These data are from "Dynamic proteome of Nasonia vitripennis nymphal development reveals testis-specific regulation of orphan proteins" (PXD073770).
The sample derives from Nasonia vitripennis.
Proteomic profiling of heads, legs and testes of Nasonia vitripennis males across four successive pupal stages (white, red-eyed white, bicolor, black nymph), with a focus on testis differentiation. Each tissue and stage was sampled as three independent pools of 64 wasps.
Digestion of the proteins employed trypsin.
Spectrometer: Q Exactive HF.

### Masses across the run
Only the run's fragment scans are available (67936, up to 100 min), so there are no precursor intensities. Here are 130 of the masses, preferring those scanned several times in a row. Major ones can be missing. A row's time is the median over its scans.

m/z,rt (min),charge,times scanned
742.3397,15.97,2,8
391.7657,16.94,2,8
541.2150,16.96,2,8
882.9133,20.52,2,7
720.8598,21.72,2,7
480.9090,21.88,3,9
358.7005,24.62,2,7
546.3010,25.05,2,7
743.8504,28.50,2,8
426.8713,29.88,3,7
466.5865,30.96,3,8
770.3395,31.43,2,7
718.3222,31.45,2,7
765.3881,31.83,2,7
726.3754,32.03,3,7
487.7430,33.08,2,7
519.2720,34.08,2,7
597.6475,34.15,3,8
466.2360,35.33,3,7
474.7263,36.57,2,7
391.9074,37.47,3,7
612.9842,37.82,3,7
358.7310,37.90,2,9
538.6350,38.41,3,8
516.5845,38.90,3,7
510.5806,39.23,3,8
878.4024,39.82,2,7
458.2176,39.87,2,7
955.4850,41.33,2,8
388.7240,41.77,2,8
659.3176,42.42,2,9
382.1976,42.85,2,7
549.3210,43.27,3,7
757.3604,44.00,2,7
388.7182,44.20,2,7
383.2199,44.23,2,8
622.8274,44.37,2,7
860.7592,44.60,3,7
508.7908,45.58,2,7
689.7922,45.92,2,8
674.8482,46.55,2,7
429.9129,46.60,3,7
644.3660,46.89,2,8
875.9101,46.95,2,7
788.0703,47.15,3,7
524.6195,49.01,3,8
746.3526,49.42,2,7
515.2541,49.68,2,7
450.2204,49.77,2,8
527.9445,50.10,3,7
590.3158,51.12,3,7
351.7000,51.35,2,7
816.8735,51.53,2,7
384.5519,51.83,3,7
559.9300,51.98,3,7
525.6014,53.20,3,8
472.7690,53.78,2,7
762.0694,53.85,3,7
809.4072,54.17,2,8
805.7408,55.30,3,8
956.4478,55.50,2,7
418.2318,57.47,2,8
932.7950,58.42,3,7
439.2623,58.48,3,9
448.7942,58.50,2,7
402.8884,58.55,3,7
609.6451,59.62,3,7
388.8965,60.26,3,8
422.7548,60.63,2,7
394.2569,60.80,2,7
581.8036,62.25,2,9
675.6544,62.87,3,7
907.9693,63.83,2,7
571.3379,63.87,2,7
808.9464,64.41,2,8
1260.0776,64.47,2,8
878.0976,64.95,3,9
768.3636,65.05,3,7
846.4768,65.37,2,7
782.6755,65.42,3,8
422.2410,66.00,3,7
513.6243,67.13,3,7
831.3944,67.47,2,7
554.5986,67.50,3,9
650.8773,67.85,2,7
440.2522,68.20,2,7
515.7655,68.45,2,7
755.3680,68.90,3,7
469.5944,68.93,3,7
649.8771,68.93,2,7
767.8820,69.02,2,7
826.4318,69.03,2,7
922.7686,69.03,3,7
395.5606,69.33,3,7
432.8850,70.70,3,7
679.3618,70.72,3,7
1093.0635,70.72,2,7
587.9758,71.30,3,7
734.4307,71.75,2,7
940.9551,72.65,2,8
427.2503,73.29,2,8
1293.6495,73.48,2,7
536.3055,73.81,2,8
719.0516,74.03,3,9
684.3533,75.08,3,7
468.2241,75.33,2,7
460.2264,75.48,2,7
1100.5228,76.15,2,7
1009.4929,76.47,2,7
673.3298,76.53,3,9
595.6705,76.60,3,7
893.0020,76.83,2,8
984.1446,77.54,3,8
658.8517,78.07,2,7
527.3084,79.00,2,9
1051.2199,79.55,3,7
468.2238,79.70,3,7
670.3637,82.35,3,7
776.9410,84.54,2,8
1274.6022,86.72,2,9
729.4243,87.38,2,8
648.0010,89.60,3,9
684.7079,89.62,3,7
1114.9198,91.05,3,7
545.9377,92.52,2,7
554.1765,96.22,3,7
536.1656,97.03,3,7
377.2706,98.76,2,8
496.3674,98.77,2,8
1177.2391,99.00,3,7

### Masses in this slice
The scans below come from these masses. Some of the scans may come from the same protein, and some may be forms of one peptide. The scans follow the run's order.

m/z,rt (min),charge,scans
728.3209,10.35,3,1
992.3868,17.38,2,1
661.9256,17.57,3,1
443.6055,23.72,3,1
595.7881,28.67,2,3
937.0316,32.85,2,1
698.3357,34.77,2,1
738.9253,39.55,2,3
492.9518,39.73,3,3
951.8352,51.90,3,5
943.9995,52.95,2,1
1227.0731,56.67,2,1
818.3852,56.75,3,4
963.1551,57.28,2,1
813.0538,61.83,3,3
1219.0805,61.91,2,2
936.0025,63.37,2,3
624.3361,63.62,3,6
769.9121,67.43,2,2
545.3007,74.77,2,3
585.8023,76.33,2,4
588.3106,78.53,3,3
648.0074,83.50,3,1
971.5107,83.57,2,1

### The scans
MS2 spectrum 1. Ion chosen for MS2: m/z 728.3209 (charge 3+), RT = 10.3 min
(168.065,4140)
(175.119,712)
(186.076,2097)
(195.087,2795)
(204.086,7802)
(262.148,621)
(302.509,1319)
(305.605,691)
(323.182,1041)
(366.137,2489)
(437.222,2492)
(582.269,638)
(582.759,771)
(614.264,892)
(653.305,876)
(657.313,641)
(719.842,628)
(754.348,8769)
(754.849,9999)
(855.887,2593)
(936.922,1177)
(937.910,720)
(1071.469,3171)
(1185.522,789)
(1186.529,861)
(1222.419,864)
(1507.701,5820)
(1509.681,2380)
Sequence: no peptide assigned

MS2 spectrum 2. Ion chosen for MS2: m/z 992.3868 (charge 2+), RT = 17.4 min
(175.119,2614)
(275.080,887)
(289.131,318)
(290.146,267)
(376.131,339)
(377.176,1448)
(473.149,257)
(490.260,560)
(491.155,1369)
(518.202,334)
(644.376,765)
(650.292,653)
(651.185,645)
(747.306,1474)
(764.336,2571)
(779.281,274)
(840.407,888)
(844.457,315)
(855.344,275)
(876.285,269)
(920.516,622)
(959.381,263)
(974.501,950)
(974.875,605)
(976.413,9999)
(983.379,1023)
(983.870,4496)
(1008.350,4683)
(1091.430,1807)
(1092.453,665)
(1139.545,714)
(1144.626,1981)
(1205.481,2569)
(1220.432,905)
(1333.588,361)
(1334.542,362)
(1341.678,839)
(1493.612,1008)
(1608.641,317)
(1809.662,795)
Sequence: C[+57.0215]NTDC[+57.0215]KNDPDNC[+57.0215]ISDR - 0.99
Source protein: Alpha-galactosidase (100117222, A0A7M7LJT6)
Peak assignments: {"976.41": "y(8)", "1008.35": "b(8)", "983.87": "precursor-NH3^2", "175.12": "y(1)", "764.34": "y(6)", "1205.48": "y(10)", "1091.43": "y(9)", "747.31": "y(12)^2", "377.18": "y(3)", "491.16": "b(4)", "983.38": "precursor-H2O^2", "1493.61": "y(12)", "1220.43": "b(10)", "275.08": "b(2)", "1809.66": "b(15)", "650.29": "y(5)", "651.19": "b(5)", "490.26": "y(4)", "1333.59": "y(11)", "376.13": "b(3)", "518.20": "int DC[+57.0215]KN", "289.13": "int C[+57.0215]K", "1608.64": "y(13)", "855.34": "y(14)^2", "779.28": "b(6)", "876.29": "b(7)-NH3", "290.15": "y(2)", "959.38": "y(8)-NH3", "473.15": "b(4)-H2O"}

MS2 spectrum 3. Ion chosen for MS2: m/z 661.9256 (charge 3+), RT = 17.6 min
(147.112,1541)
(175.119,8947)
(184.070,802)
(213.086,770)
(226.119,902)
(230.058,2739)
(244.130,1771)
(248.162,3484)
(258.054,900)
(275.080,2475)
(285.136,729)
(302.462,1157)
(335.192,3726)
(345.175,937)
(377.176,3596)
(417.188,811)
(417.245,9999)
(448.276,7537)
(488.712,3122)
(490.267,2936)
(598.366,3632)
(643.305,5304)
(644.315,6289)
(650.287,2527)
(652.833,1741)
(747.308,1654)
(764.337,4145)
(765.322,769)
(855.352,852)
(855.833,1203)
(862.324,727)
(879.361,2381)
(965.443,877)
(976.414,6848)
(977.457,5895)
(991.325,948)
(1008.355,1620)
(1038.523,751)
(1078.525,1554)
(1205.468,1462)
Same neutral mass as scan 2, in a different charge state and at about the same time. Recurring here: that scan's y(3), y(4), y(5), y(6), y(8), y(10), y(12)^2 and y(14)^2.
Sequence: C[+57.0215]NTDC[+57.0215]KNDPDNC[+57.0215]ISDR - 0.99
Source protein: Alpha-galactosidase (100117222, A0A7M7LJT6)
Peak assignments: {"175.12": "y(1)", "976.41": "y(8)", "764.34": "y(6)", "377.18": "y(3)", "488.71": "y(8)^2", "490.27": "y(4)", "650.29": "y(5)", "275.08": "b(2)", "879.36": "y(7)", "747.31": "y(12)^2", "1008.36": "b(8)", "1205.47": "y(10)", "991.33": "b(8)-NH3", "258.05": "b(2)-NH3", "855.35": "y(14)^2", "213.09": "int DP", "862.32": "y(7)-NH3"}

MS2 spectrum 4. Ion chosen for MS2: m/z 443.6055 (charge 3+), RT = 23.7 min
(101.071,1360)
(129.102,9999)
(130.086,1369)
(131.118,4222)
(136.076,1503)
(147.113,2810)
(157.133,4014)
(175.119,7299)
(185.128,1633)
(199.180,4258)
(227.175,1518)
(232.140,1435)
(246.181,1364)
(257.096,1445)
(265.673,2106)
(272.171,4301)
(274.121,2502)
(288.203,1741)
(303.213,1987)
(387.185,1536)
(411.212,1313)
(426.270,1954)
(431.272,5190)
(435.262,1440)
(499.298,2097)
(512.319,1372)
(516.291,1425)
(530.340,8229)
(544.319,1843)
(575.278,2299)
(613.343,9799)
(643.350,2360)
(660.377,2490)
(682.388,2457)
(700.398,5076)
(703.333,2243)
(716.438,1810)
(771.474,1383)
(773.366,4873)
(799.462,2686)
Sequence: IRELTSVVQKR - 0.99
Source protein: 40S ribosomal protein S3 (100114225, A0A7M7GAL4)
Peak assignments: {"530.34": "y(4)", "175.12": "y(1)", "431.27": "y(3)", "700.40": "b(6)", "799.46": "b(7)", "682.39": "b(6)-H2O", "265.67": "y(4)^2", "303.21": "y(2)", "716.44": "y(6)", "771.47": "a(7)", "512.32": "b(4)", "101.07": "immonium Q"}

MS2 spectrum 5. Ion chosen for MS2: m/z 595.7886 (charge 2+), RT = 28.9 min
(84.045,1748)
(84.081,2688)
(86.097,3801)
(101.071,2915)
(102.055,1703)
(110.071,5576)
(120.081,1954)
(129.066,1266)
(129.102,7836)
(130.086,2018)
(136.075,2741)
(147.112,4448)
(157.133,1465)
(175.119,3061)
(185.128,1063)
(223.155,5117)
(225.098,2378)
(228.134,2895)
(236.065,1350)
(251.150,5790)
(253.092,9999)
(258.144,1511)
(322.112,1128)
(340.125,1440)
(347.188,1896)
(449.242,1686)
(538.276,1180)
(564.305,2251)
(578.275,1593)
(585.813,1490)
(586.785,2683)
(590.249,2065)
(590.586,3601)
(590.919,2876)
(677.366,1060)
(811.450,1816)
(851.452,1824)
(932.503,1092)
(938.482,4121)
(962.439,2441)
Sequence: DHSVELYAEK - 0.99
Source protein: 40S ribosomal protein S3 (100114225, A0A7M7GAL4)
Peak assignments: {"253.09": "b(2)", "129.10": "y(1)-H2O", "110.07": "immonium H", "147.11": "y(1)", "938.48": "y(8)", "86.10": "immonium L/I", "136.08": "immonium Y", "84.08": "immonium K-NH3", "586.79": "precursor-H2O^2", "225.10": "a(2)", "130.09": "y(1)-NH3", "347.19": "y(3)", "851.45": "y(7)", "84.05": "immonium E-H2O", "102.06": "immonium E", "258.14": "y(2)-H2O", "340.13": "b(3)", "538.28": "y(9)^2", "322.11": "b(3)-H2O"}

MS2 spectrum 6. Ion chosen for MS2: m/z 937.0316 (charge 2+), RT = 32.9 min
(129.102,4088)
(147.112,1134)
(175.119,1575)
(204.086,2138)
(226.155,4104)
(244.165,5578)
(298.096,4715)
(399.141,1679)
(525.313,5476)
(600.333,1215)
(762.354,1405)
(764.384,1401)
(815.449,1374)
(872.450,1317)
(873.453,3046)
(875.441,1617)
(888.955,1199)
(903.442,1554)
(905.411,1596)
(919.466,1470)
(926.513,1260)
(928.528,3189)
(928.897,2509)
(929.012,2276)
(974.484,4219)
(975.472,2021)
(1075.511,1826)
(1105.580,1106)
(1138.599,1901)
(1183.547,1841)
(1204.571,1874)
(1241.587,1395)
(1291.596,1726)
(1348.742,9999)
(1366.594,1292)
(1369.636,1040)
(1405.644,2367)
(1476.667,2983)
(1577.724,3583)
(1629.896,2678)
Sequence: NGPKKPLPDNVIVQEPK - 0.90
Source protein: 40S ribosomal protein S3 (100114225, A0A7M7GAL4)
Peak assignments: {"1348.74": "y(12)", "244.17": "y(2)", "525.31": "b(5)", "226.16": "y(2)-H2O", "129.10": "y(1)-H2O", "1629.90": "b(15)", "1138.60": "y(10)", "815.45": "b(15)^2", "600.33": "y(5)", "147.11": "y(1)"}
Likely co-fragmented peptide: C[+57.0215]HTANSEAELAIENC[+57.0215]R (2+, m/z 937.91): y(1) 175.12, b(2) 298.10, b(3) 399.14, y(6) 762.35, y(7) 875.44, y(9) 1075.51, y(11) 1291.60, y(13) 1476.67, y(14) 1577.72

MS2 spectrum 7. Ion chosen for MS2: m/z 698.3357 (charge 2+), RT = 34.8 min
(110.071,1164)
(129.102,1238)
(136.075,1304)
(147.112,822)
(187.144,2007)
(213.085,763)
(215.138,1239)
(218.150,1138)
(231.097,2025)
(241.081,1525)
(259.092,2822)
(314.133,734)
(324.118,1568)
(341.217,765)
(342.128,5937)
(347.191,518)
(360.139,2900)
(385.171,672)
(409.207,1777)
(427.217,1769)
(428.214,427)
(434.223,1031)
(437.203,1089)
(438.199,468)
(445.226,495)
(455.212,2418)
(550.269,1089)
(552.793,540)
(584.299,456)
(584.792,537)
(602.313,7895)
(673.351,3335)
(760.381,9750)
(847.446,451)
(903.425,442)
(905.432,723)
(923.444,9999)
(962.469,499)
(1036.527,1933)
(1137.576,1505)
Sequence: EETLYSAPASEAK - 0.99
Source protein: 40S ribosomal protein S3 (100114225, A0A7M7GAL4)
Peak assignments: {"923.44": "y(9)", "760.38": "y(8)", "602.31": "y(6)", "342.13": "b(3)-H2O", "673.35": "y(7)", "360.14": "b(3)", "259.09": "b(2)", "455.21": "b(4)-H2O", "231.10": "a(2)", "187.14": "int TL-CO", "1036.53": "y(10)", "241.08": "b(2)-H2O", "1137.58": "y(11)", "136.08": "immonium Y", "215.14": "int TL", "129.10": "y(1)-H2O", "218.15": "y(2)", "434.22": "y(4)", "147.11": "y(1)", "905.43": "y(9)-H2O", "385.17": "int PASE", "347.19": "y(3)", "584.30": "y(6)-H2O"}

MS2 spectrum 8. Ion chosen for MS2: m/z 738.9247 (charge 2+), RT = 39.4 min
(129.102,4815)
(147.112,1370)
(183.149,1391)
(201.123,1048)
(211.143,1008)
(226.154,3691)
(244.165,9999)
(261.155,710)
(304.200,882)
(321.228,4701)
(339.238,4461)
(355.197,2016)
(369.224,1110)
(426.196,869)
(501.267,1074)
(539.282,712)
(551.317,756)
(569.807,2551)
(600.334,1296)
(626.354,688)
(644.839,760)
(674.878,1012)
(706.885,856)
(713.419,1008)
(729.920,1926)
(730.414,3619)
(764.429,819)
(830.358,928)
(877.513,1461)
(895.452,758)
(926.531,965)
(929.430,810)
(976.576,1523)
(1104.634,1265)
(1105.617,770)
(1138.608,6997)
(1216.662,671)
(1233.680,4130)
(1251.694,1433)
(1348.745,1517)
Against scan 6, this peptide measures about 396.21 Da lighter. Shared peaks include that scan's y(1), y(2), y(5), y(10) and y(12). Shifted by that mass: that scan's b(15) to 1233.68 (b(11) here).
Sequence: KPLPDNVIVQEPK - 0.99
Source protein: 40S ribosomal protein S3 (100114225, A0A7M7GAL4)
Peak assignments: {"244.17": "y(2)", "1138.61": "y(10)", "129.10": "y(1)-H2O", "321.23": "b(3)-H2O", "339.24": "b(3)", "1233.68": "b(11)", "226.15": "b(2)", "730.41": "precursor-NH3^2", "569.81": "y(10)^2", "355.20": "y(3)-H2O", "729.92": "precursor-H2O^2", "976.58": "b(9)", "1348.75": "y(12)", "877.51": "b(8)", "1251.69": "y(11)", "183.15": "int PL-CO", "147.11": "y(1)", "600.33": "y(5)", "1104.63": "b(10)", "501.27": "y(4)", "674.88": "y(12)^2", "713.42": "y(6)", "211.14": "int PL", "926.53": "y(8)", "426.20": "int PDNV", "764.43": "b(7)", "551.32": "b(5)", "539.28": "int PDNVI", "626.35": "y(11)^2", "1216.66": "b(11)-NH3"}

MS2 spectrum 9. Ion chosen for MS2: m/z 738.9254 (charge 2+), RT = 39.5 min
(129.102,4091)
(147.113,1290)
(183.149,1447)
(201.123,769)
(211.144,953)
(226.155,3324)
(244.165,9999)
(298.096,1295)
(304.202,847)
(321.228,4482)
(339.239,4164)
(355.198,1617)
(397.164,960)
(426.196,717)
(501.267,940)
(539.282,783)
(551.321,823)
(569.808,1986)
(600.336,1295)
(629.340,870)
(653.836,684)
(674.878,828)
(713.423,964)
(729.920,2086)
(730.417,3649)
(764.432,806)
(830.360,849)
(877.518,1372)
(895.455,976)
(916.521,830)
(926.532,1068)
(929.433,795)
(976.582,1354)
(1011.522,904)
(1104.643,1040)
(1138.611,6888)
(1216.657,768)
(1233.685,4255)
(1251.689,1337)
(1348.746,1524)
The same precursor as scan 8 and at about the same time. Shared peaks include that scan's y(5), y(6), y(8), y(10), y(10)^2, y(11), y(12) and y(12)^2.
Sequence: KPLPDNVIVQEPK - 0.99
Source protein: 40S ribosomal protein S3 (100114225, A0A7M7GAL4)
Peak assignments: {"244.17": "y(2)", "1138.61": "y(10)", "321.23": "b(3)-H2O", "1233.69": "b(11)", "339.24": "b(3)", "129.10": "y(1)-H2O", "730.42": "precursor-NH3^2", "226.16": "b(2)", "729.92": "precursor-H2O^2", "569.81": "y(10)^2", "355.20": "y(3)-H2O", "1348.75": "y(12)", "183.15": "int PL-CO", "877.52": "b(8)", "976.58": "b(9)", "1251.69": "y(11)", "600.34": "y(5)", "147.11": "y(1)", "926.53": "y(8)", "1104.64": "b(10)", "713.42": "y(6)", "211.14": "int PL", "501.27": "y(4)", "674.88": "y(12)^2", "551.32": "b(5)", "764.43": "b(7)", "539.28": "int PDNVI", "1216.66": "b(11)-NH3", "426.20": "int PDNV"}

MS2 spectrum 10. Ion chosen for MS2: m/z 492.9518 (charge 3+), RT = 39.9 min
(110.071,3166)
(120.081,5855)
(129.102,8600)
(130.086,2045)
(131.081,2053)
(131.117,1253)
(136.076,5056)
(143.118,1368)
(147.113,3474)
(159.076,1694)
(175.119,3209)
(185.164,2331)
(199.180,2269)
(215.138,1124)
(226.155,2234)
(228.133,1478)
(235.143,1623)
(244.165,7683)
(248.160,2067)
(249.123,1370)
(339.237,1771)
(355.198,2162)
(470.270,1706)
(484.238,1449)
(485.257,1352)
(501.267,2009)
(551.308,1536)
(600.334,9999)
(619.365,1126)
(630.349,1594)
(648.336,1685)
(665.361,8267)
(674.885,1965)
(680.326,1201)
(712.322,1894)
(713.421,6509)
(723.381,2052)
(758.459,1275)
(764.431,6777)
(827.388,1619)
The same neutral mass as scan 8, in a different charge state. Shared peaks include that scan's b(2), b(3), b(7), y(1), y(2), y(4), y(5) and y(6).
Sequence: KPLPDNVIVQEPK - 0.99
Source protein: 40S ribosomal protein S3 (100114225, A0A7M7GAL4)
Peak assignments: {"600.33": "y(5)", "129.10": "y(1)-H2O", "665.36": "b(6)", "244.17": "y(2)", "764.43": "b(7)", "713.42": "y(6)", "147.11": "y(1)", "226.16": "b(2)", "355.20": "y(3)-H2O", "130.09": "y(1)-NH3", "501.27": "y(4)", "339.24": "b(3)", "648.34": "b(6)-NH3", "228.13": "int VQ", "484.24": "y(4)-NH3"}

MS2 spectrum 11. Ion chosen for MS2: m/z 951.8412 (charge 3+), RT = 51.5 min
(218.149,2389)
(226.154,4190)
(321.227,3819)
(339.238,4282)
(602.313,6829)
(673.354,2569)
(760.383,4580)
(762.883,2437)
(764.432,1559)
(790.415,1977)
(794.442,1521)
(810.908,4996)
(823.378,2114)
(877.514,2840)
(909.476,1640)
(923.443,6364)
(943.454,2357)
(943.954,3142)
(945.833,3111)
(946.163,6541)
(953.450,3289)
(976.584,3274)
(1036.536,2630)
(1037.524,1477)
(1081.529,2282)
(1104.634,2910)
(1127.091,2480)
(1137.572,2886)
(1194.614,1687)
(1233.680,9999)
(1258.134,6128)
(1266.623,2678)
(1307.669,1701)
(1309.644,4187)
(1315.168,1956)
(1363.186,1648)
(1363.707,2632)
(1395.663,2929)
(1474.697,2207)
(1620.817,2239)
Against scan 9, the neutral mass is about 1376.67 Da heavier. Recurring here: that scan's b(2), b(3), b(7), b(8), b(9), b(10) and b(11). Shifted by that mass, divided by the ion's charge: scan 9's y(2) to 1620.82 (y(15) here), y(10)^2 to 1258.13 (y(23)^2 here), y(12)^2 to 1363.19 (y(25)^2 here).
Sequence: KPLPDNVIVQEPKEETLYSAPASEAK - 0.90
Source protein: 40S ribosomal protein S3 (100114225, A0A7M7GAL4)
Peak assignments: {"1233.68": "b(11)", "602.31": "y(6)", "946.16": "precursor-NH3^3", "923.44": "y(9)", "1258.13": "y(23)^2", "810.91": "y(15)^2", "760.38": "y(8)", "339.24": "b(3)", "226.15": "b(2)", "321.23": "b(3)-H2O", "976.58": "b(9)", "945.83": "precursor-H2O^3", "1395.66": "y(13)", "1104.63": "b(10)", "1137.57": "y(11)", "877.51": "b(8)", "1266.62": "y(12)", "1036.54": "y(10)", "673.35": "y(7)", "218.15": "y(2)", "1620.82": "y(15)", "1363.19": "y(25)^2", "909.48": "b(16)^2", "764.43": "b(7)", "794.44": "b(14)^2"}
Likely co-fragmented peptide: YSESKDIQYSWQEIK (2+, m/z 952.46): b(7) 823.38, y(8) 1081.53, y(9) 1194.61, y(10) 1309.64

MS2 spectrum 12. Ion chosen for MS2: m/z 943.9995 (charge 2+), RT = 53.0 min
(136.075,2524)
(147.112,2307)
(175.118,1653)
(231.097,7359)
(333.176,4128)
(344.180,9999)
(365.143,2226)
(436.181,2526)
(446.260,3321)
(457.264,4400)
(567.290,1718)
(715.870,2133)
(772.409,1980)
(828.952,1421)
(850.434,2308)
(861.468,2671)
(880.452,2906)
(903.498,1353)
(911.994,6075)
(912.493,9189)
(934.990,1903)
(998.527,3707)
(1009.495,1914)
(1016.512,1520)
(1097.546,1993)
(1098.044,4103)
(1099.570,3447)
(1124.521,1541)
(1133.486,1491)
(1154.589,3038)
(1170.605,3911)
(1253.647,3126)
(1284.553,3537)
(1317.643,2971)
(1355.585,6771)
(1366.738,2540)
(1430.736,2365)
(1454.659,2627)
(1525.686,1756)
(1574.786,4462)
Sequence: TEIILM[+15.9949]ATHTQSVLGEK - 0.99
Source protein: 40S ribosomal protein S3 (100114225, A0A7M7GAL4)
Peak assignments: {"344.18": "b(3)", "912.49": "precursor-CH4SO^2 iso1", "231.10": "b(2)", "911.99": "precursor-CH4SO^2", "457.26": "b(4)", "333.18": "y(3)", "1170.61": "y(11)", "998.53": "y(9)", "1099.57": "y(10)", "446.26": "y(4)", "1253.65": "y(12)-CH4SO", "1317.64": "y(12)", "861.47": "y(8)", "1430.74": "y(13)", "147.11": "y(1)", "715.87": "y(13)^2", "772.41": "y(14)^2", "934.99": "precursor-H2O^2", "828.95": "y(15)^2"}

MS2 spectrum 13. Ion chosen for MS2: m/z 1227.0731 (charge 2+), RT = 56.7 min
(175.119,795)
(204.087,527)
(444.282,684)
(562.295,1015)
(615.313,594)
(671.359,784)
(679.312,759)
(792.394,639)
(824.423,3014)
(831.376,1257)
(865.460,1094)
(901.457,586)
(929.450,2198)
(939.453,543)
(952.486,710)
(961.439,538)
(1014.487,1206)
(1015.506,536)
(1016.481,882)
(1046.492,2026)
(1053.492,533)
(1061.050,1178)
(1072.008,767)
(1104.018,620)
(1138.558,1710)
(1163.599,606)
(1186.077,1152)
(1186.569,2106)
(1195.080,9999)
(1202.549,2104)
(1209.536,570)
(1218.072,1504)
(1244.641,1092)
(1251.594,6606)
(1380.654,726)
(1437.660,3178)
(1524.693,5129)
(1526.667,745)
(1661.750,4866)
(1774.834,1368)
Sequence: FVDGLM[+15.9949]IHSGEPTNDYVNTATR - 0.99
Source protein: 40S ribosomal protein S3 (100114225, A0A7M7GAL4)
Peak assignments: {"1195.08": "precursor-CH4SO^2", "1251.59": "y(11)", "1524.69": "y(14)", "1661.75": "y(15)", "1437.66": "y(13)", "824.42": "y(7)", "929.45": "b(8)", "1202.55": "b(11)", "1046.49": "y(19)^2", "1138.56": "b(11)-CH4SO", "1218.07": "precursor-H2O^2", "1774.83": "y(16)", "831.38": "y(15)^2", "1014.49": "y(19)-CH4SO^2", "865.46": "b(8)-CH4SO", "562.30": "y(5)", "1016.48": "b(9)", "175.12": "y(1)", "679.31": "b(6)", "952.49": "b(9)-CH4SO", "792.39": "b(7)", "615.31": "b(6)-CH4SO", "901.46": "a(8)", "939.45": "y(8)", "961.44": "y(17)^2", "1053.49": "y(9)"}

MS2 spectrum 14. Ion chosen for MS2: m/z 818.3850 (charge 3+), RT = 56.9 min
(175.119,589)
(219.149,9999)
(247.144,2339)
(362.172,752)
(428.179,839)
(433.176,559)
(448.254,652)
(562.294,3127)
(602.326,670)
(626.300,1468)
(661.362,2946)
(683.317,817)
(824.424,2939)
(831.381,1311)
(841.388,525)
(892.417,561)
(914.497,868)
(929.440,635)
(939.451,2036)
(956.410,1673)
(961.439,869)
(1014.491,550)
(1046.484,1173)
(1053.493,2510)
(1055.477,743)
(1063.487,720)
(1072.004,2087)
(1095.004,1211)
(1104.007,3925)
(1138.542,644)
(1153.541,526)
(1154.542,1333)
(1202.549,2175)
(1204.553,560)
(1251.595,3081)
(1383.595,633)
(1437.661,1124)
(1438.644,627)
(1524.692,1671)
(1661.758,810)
The same neutral mass as scan 13, at another charge and at about the same time. Recurring here: scan 13's y(9), y(11), y(13), y(14), y(15), y(15)^2, y(17)^2 and y(19)^2.
Sequence: FVDGLM[+15.9949]IHSGEPTNDYVNTATR - 0.99
Source protein: 40S ribosomal protein S3 (100114225, A0A7M7GAL4)
Peak assignments: {"219.15": "a(2)", "1104.01": "y(20)^2", "562.29": "y(5)", "1251.60": "y(11)", "661.36": "y(6)", "824.42": "y(7)", "1053.49": "y(9)", "247.14": "b(2)", "1202.55": "b(11)", "1072.00": "y(20)-CH4SO^2", "939.45": "y(8)", "1524.69": "y(14)", "626.30": "y(11)^2", "1154.54": "y(10)", "831.38": "y(15)^2", "1095.00": "y(20)-H2O^2", "1046.48": "y(19)^2", "1437.66": "y(13)", "961.44": "y(17)^2", "428.18": "int PTND", "1661.76": "y(15)", "362.17": "b(3)", "448.25": "y(4)", "929.44": "y(17)-CH4SO^2", "175.12": "y(1)", "433.18": "int DGLM[+15.9949]", "1014.49": "y(19)-CH4SO^2", "1153.54": "y(21)^2"}

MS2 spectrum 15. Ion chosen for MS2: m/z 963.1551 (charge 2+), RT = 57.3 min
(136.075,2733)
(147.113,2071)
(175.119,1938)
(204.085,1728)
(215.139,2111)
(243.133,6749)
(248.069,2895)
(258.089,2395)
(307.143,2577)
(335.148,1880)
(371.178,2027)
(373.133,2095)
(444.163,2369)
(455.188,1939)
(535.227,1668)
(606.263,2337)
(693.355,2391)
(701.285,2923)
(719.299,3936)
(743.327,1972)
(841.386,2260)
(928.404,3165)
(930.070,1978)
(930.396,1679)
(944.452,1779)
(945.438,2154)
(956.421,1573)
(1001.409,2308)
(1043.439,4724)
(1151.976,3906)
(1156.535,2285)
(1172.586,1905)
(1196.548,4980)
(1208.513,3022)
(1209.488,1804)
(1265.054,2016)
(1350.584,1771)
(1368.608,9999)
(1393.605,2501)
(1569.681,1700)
Sequence: no confident match

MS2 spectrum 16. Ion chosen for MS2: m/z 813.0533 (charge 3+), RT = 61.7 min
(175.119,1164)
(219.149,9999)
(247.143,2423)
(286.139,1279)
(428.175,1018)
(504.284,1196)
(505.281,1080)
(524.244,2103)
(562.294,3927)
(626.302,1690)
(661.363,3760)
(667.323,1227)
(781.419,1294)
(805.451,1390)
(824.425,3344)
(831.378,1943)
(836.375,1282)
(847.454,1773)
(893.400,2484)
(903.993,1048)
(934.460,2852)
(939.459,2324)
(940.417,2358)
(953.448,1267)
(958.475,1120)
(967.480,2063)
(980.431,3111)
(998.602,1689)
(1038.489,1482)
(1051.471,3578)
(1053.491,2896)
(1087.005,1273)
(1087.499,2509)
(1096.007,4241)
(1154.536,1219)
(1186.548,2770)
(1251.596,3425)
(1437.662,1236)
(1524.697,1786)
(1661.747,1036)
Relative to scan 13, the neutral mass is about 15.99 Da lighter. Shared peaks include scan 13's y(7), y(8), y(9), y(11), y(13), y(14), y(15) and y(15)^2. Moved by the same mass, divided by the ion's charge: that scan's b(11) to 1186.55, y(17)^2 to 953.45, y(19)^2 to 1038.49.
Sequence: FVDGLMIHSGEPTNDYVNTATR - 0.99
Source protein: 40S ribosomal protein S3 (100114225, A0A7M7GAL4)
Peak assignments: {"219.15": "a(2)", "1096.01": "y(20)^2", "562.29": "y(5)", "661.36": "y(6)", "1251.60": "y(11)", "824.43": "y(7)", "1053.49": "y(9)", "1186.55": "b(11)", "1087.50": "y(20)-NH3^2", "247.14": "b(2)", "939.46": "y(8)", "831.38": "y(15)^2", "1524.70": "y(14)", "626.30": "y(11)^2", "1038.49": "y(19)^2", "286.14": "int DGL", "1087.01": "y(20)-H2O^2", "953.45": "y(17)^2", "1437.66": "y(13)", "1154.54": "y(10)", "175.12": "y(1)", "1661.75": "y(15)", "428.18": "int PTND"}

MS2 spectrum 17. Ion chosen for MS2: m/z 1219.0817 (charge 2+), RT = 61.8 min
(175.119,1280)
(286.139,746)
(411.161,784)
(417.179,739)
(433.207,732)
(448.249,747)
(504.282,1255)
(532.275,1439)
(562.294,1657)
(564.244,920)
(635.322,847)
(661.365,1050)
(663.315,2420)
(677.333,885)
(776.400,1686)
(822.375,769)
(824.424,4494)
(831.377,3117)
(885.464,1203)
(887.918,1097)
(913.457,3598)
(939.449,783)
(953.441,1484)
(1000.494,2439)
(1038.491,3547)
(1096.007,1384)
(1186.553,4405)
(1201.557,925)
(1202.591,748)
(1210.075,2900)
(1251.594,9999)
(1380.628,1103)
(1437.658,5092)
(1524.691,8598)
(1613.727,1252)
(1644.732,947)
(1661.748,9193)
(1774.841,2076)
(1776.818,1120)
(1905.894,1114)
The same neutral mass as scan 16, in a different charge state and at about the same time. The peaks in common include scan 16's y(11), y(13), y(14), y(15), y(15)^2, y(17)^2, y(19)^2 and y(20)^2.
Sequence: FVDGLMIHSGEPTNDYVNTATR - 0.99
Source protein: 40S ribosomal protein S3 (100114225, A0A7M7GAL4)
Peak assignments: {"1251.59": "y(11)", "1661.75": "y(15)", "1524.69": "y(14)", "1437.66": "y(13)", "824.42": "y(7)", "1186.55": "b(11)", "913.46": "b(8)", "1038.49": "y(19)^2", "831.38": "y(15)^2", "1210.08": "precursor-H2O^2", "1000.49": "b(9)", "663.32": "b(6)", "1774.84": "y(16)", "776.40": "b(7)", "562.29": "y(5)", "953.44": "y(17)^2", "532.28": "b(5)", "1096.01": "y(20)^2", "175.12": "y(1)", "504.28": "a(5)", "1613.73": "b(15)", "885.46": "a(8)", "1380.63": "y(12)", "887.92": "y(16)^2", "661.37": "y(6)", "1644.73": "y(15)-NH3", "635.32": "a(6)", "411.16": "int HSGE", "939.45": "y(8)", "822.38": "y(15)-H2O^2", "448.25": "y(4)", "286.14": "int DGL", "417.18": "int DGLM"}

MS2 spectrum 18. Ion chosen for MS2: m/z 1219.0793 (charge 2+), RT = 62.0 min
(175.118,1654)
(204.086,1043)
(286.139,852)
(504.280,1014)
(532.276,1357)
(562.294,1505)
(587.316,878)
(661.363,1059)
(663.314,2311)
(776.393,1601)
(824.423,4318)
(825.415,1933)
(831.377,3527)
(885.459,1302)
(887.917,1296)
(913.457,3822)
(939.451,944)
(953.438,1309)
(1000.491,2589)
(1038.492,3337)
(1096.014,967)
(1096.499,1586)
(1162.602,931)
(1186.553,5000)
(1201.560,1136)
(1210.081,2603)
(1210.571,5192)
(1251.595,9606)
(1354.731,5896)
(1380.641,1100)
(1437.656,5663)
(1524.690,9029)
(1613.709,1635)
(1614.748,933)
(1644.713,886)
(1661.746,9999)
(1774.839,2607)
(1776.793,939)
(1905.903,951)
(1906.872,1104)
Same precursor as scan 17 and at about the same time. Recurring here: that scan's y(14), y(15), y(15)^2, y(16), y(16)^2, y(17)^2, y(19)^2 and y(20)^2.
Sequence: FVDGLMIHSGEPTNDYVNTATR - 0.99
Source protein: 40S ribosomal protein S3 (100114225, A0A7M7GAL4)
Peak assignments: {"1661.75": "y(15)", "1251.60": "y(11)", "1524.69": "y(14)", "1437.66": "y(13)", "1210.57": "precursor-NH3^2", "1186.55": "b(11)", "824.42": "y(7)", "913.46": "b(8)", "831.38": "y(15)^2", "1038.49": "y(19)^2", "1774.84": "y(16)", "1210.08": "precursor-H2O^2", "1000.49": "b(9)", "663.31": "b(6)", "175.12": "y(1)", "1613.71": "b(15)", "776.39": "b(7)", "562.29": "y(5)", "532.28": "b(5)", "953.44": "y(17)^2", "885.46": "a(8)", "887.92": "y(16)^2", "1380.64": "y(12)", "661.36": "y(6)", "504.28": "a(5)", "1096.01": "y(20)^2", "939.45": "y(8)", "1776.79": "b(16)", "1644.71": "y(15)-NH3", "286.14": "int DGL"}

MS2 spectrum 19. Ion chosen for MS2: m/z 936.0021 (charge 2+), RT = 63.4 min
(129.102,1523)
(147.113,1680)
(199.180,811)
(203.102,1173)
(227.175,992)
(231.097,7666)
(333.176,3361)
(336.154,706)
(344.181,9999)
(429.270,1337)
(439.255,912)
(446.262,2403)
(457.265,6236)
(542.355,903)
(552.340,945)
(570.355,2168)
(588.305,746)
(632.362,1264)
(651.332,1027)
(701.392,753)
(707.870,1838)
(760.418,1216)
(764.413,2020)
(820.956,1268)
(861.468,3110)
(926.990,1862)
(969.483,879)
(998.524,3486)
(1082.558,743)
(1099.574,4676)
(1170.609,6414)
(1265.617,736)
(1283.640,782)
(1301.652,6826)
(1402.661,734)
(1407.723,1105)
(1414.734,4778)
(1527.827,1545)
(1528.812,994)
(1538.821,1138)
Against scan 12, this peptide measures about 15.99 Da lighter. Shared peaks include that scan's b(4), y(1), y(3), y(4), y(8), y(9), y(10) and y(11). Moved by the same mass, divided by the ion's charge: that scan's y(12) to 1301.65, y(13) to 1414.73, y(13)^2 to 707.87, y(14)^2 to 764.41, y(15)^2 to 820.96.
Sequence: TEIILMATHTQSVLGEK - 0.99
Source protein: 40S ribosomal protein S3 (100114225, A0A7M7GAL4)
Peak assignments: {"344.18": "b(3)", "231.10": "b(2)", "1301.65": "y(12)", "1170.61": "y(11)", "457.27": "b(4)", "1414.73": "y(13)", "1099.57": "y(10)", "998.52": "y(9)", "333.18": "y(3)", "861.47": "y(8)", "446.26": "y(4)", "570.36": "b(5)", "764.41": "y(14)^2", "926.99": "precursor-H2O^2", "707.87": "y(13)^2", "147.11": "y(1)", "1527.83": "y(14)", "129.10": "y(1)-H2O", "429.27": "a(4)", "820.96": "y(15)^2", "632.36": "y(6)", "760.42": "y(7)", "203.10": "a(2)", "1538.82": "b(14)", "1407.72": "b(13)-H2O", "651.33": "y(12)^2", "227.18": "int II", "552.34": "b(5)-H2O", "439.26": "b(4)-H2O", "542.36": "a(5)", "199.18": "int II-CO", "1283.64": "y(12)-H2O", "701.39": "b(6)"}

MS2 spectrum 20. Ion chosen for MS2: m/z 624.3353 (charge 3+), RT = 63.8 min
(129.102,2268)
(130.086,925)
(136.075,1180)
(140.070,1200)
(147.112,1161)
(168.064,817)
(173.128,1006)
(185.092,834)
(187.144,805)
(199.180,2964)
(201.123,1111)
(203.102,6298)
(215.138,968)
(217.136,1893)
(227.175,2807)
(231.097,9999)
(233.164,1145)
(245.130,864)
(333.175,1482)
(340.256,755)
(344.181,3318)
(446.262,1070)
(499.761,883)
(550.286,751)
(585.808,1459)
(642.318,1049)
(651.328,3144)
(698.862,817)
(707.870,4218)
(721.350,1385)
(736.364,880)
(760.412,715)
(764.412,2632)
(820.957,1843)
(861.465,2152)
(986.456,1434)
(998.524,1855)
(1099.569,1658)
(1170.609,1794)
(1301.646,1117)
The same neutral mass as scan 19, at another charge and at about the same time. Shared peaks include that scan's y(9), y(10), y(11), y(12), y(12)^2, y(13)^2, y(14)^2 and y(15)^2.
Sequence: TEIILMATHTQSVLGEK - 0.99
Source protein: 40S ribosomal protein S3 (100114225, A0A7M7GAL4)
Peak assignments: {"231.10": "b(2)", "203.10": "a(2)", "707.87": "y(13)^2", "344.18": "b(3)", "651.33": "y(12)^2", "199.18": "int II-CO", "227.18": "int II", "764.41": "y(14)^2", "129.10": "y(1)-H2O", "861.47": "y(8)", "217.14": "int LM-CO", "998.52": "y(9)", "820.96": "y(15)^2", "1170.61": "y(11)", "1099.57": "y(10)", "333.18": "y(3)", "585.81": "y(11)^2", "147.11": "y(1)", "1301.65": "y(12)", "446.26": "y(4)", "642.32": "y(12)-H2O^2", "130.09": "y(1)-NH3", "499.76": "y(9)^2", "245.13": "int LM", "698.86": "y(13)-H2O^2", "340.26": "int IIL", "550.29": "y(10)^2", "760.41": "y(7)"}

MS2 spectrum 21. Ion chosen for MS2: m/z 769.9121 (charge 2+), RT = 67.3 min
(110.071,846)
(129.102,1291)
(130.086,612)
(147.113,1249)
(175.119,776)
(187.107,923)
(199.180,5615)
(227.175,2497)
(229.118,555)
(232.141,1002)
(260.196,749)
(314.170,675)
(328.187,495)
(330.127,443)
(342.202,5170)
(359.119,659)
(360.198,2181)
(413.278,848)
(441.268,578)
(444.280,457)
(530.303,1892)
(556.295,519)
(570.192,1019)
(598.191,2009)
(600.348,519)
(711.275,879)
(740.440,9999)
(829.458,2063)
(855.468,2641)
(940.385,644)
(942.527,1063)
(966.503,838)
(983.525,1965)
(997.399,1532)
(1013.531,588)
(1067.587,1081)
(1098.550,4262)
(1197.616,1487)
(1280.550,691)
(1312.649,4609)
Sequence: IIDVDQDPLGIQGR - 0.99
Source protein: Alpha-galactosidase (100117222, A0A7M7LJT6)
Peak assignments: {"740.44": "y(7)", "199.18": "a(2)", "342.20": "b(3)", "1312.65": "y(12)", "1098.55": "y(10)", "855.47": "y(8)", "227.18": "b(2)", "360.20": "y(3)", "983.53": "y(9)", "530.30": "y(5)", "1197.62": "y(11)", "232.14": "y(2)", "413.28": "a(4)", "966.50": "y(9)-NH3", "175.12": "y(1)", "359.12": "int DQD", "441.27": "b(4)", "229.12": "int ID", "556.30": "b(5)", "328.19": "int IDV", "330.13": "int DVD"}

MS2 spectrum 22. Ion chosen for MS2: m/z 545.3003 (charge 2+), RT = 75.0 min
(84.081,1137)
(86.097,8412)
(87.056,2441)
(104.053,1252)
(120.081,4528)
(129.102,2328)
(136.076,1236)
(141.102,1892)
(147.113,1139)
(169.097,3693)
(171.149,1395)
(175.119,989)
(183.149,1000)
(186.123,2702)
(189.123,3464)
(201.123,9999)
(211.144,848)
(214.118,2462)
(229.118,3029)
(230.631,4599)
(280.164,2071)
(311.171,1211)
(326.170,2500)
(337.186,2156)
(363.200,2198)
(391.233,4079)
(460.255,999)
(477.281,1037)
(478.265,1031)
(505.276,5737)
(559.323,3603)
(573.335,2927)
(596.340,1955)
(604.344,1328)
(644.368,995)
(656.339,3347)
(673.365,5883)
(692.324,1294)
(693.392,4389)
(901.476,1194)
Sequence: DLPAPPPVNVA - 0.99
Source protein: 40S ribosomal protein S3 (100114225, A0A7M7GAL4)
Peak assignments: {"201.12": "a(2)", "86.10": "immonium L/I", "505.28": "int PPPVN", "693.39": "y(7)", "391.23": "int PPPV", "559.32": "int PAPPPV", "189.12": "y(2)", "229.12": "b(2)", "326.17": "b(3)", "87.06": "immonium N", "363.20": "int PAPP", "596.34": "y(6)", "604.34": "int PPPVNV", "311.17": "int PVN", "901.48": "b(9)", "460.26": "int PAPPP"}

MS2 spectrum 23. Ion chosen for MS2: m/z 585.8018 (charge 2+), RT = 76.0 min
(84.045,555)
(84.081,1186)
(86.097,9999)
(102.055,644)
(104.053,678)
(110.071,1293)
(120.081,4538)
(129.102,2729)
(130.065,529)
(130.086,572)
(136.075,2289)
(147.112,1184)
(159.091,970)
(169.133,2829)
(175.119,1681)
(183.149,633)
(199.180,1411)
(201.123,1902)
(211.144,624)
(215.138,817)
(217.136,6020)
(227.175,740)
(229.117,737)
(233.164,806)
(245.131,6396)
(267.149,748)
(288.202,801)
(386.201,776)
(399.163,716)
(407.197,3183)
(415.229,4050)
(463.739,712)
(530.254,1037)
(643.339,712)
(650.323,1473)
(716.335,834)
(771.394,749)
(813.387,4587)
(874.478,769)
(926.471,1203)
Sequence: IMLPWDPNGK - 0.99
Source protein: 40S ribosomal protein S3 (100114225, A0A7M7GAL4)
Peak assignments: {"86.10": "immonium L/I", "245.13": "b(2)", "217.14": "a(2)", "813.39": "y(7)", "415.23": "y(4)", "407.20": "y(7)^2", "129.10": "y(1)-H2O", "926.47": "y(8)", "84.08": "immonium K-NH3", "147.11": "y(1)", "530.25": "y(5)", "159.09": "immonium W", "716.34": "y(6)", "399.16": "int PWD", "463.74": "y(8)^2", "104.05": "immonium M", "183.15": "int LP-CO", "211.14": "int LP", "130.09": "y(1)-NH3"}

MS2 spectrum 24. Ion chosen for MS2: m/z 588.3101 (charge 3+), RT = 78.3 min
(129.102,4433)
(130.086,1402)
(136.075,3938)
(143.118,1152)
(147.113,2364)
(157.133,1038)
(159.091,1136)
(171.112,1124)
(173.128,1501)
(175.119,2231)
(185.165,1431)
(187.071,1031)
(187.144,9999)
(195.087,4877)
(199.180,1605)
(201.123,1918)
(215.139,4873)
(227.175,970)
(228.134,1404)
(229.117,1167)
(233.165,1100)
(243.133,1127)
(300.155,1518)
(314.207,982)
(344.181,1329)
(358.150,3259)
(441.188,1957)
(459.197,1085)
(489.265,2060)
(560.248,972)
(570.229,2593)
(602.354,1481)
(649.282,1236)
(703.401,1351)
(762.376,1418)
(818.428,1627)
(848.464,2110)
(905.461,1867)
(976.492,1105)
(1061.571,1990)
Sequence: no confident match

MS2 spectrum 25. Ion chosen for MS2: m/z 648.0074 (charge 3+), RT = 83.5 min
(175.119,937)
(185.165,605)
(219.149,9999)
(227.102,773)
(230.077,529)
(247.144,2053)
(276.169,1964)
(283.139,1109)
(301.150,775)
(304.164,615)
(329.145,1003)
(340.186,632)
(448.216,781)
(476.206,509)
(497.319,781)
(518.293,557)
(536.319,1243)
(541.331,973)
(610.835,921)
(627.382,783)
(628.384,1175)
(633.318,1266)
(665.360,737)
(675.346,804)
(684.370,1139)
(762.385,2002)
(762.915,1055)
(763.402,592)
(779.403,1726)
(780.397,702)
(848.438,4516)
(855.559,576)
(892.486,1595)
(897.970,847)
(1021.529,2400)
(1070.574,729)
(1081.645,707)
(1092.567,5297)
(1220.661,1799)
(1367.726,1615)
Sequence: FVGDGVFKAELNEFLTR - 0.99
Source protein: 40S ribosomal protein S3 (100114225, A0A7M7GAL4)
Peak assignments: {"219.15": "a(2)", "1092.57": "y(9)", "848.44": "y(15)^2", "1021.53": "y(8)", "247.14": "b(2)", "276.17": "y(2)", "1220.66": "y(10)", "779.40": "y(6)", "1367.73": "y(11)", "892.49": "y(7)", "536.32": "y(4)", "684.37": "y(11)^2", "329.15": "int VGDG", "175.12": "y(1)", "610.84": "y(10)^2", "897.97": "y(16)^2", "665.36": "y(5)", "304.16": "b(3)", "230.08": "int GDG"}

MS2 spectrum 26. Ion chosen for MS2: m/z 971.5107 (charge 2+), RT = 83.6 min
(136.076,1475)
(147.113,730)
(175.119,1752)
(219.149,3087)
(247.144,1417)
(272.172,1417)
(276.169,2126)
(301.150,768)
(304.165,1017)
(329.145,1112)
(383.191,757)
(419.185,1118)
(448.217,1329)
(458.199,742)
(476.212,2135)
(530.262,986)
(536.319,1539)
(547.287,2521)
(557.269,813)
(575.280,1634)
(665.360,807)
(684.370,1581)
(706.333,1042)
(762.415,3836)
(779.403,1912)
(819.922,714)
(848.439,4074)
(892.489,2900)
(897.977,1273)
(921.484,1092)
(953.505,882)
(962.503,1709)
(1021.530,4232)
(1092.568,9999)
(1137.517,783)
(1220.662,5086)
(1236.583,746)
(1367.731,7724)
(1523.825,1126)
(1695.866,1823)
Same neutral mass as scan 25, at another charge and at about the same time. Recurring here: scan 25's y(7), y(8), y(9), y(10), y(11), y(11)^2, y(15)^2 and y(16)^2.
Sequence: FVGDGVFKAELNEFLTR - 0.99
Source protein: 40S ribosomal protein S3 (100114225, A0A7M7GAL4)
Peak assignments: {"1092.57": "y(9)", "1367.73": "y(11)", "1220.66": "y(10)", "1021.53": "y(8)", "848.44": "y(15)^2", "762.42": "y(13)^2", "219.15": "a(2)", "892.49": "y(7)", "547.29": "a(6)", "476.21": "b(5)", "276.17": "y(2)", "779.40": "y(6)", "1695.87": "y(15)", "175.12": "y(1)", "962.50": "precursor-H2O^2", "575.28": "b(6)", "684.37": "y(11)^2", "536.32": "y(4)", "247.14": "b(2)", "448.22": "a(5)", "897.98": "y(16)^2", "1523.83": "y(13)", "329.15": "int VGDG", "921.48": "b(9)", "304.17": "b(3)", "557.27": "b(6)-H2O", "665.36": "y(5)", "458.20": "b(5)-H2O", "819.92": "y(14)^2"}

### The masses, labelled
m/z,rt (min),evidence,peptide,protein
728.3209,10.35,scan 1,unassigned,-
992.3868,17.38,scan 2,C[+57.0215]NTDC[+57.0215]KNDPDNC[+57.0215]ISDR,Alpha-galactosidase (A0A7M7LJT6)
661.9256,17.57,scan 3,C[+57.0215]NTDC[+57.0215]KNDPDNC[+57.0215]ISDR,Alpha-galactosidase (A0A7M7LJT6)
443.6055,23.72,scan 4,IRELTSVVQKR,40S ribosomal protein S3 (A0A7M7GAL4)
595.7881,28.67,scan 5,DHSVELYAEK,40S ribosomal protein S3 (A0A7M7GAL4)
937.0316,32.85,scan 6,NGPKKPLPDNVIVQEPK,40S ribosomal protein S3 (A0A7M7GAL4)
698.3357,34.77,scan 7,EETLYSAPASEAK,40S ribosomal protein S3 (A0A7M7GAL4)
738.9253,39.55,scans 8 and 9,KPLPDNVIVQEPK,40S ribosomal protein S3 (A0A7M7GAL4)
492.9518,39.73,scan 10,KPLPDNVIVQEPK,40S ribosomal protein S3 (A0A7M7GAL4)
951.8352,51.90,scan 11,KPLPDNVIVQEPKEETLYSAPASEAK,40S ribosomal protein S3 (A0A7M7GAL4)
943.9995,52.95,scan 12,TEIILM[+15.9949]ATHTQSVLGEK,40S ribosomal protein S3 (A0A7M7GAL4)
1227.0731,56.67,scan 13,FVDGLM[+15.9949]IHSGEPTNDYVNTATR,40S ribosomal protein S3 (A0A7M7GAL4)
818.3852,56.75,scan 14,FVDGLM[+15.9949]IHSGEPTNDYVNTATR,40S ribosomal protein S3 (A0A7M7GAL4)
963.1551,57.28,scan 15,unassigned,-
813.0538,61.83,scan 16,FVDGLMIHSGEPTNDYVNTATR,40S ribosomal protein S3 (A0A7M7GAL4)
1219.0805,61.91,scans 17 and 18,FVDGLMIHSGEPTNDYVNTATR,40S ribosomal protein S3 (A0A7M7GAL4)
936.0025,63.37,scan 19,TEIILMATHTQSVLGEK,40S ribosomal protein S3 (A0A7M7GAL4)
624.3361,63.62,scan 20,TEIILMATHTQSVLGEK,40S ribosomal protein S3 (A0A7M7GAL4)
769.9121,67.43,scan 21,IIDVDQDPLGIQGR,Alpha-galactosidase (A0A7M7LJT6)
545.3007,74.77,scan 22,DLPAPPPVNVA,40S ribosomal protein S3 (A0A7M7GAL4)
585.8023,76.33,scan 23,IMLPWDPNGK,40S ribosomal protein S3 (A0A7M7GAL4)
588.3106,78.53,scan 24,unassigned,-
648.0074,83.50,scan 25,FVGDGVFKAELNEFLTR,40S ribosomal protein S3 (A0A7M7GAL4)
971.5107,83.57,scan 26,FVGDGVFKAELNEFLTR,40S ribosomal protein S3 (A0A7M7GAL4)

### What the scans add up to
- Scans 2, 3 and 21: 2 peptides of Alpha-galactosidase (100117222, A0A7M7LJT6). These scans cover residues 41-56 and 305-318 of its 438 residues.
- Scans 4, 5, 6, 7, 8, 9, 10, 11, 12, 13, 14, 16, 17, 18, 19, 20, 22, 23, 25 and 26: 11 peptides of 40S ribosomal protein S3 (100114225, A0A7M7GAL4). These scans cover residues 12-28, 47-63, 67-77, 82-91, 153-174, 189-228 and 232-242 of its 242 residues.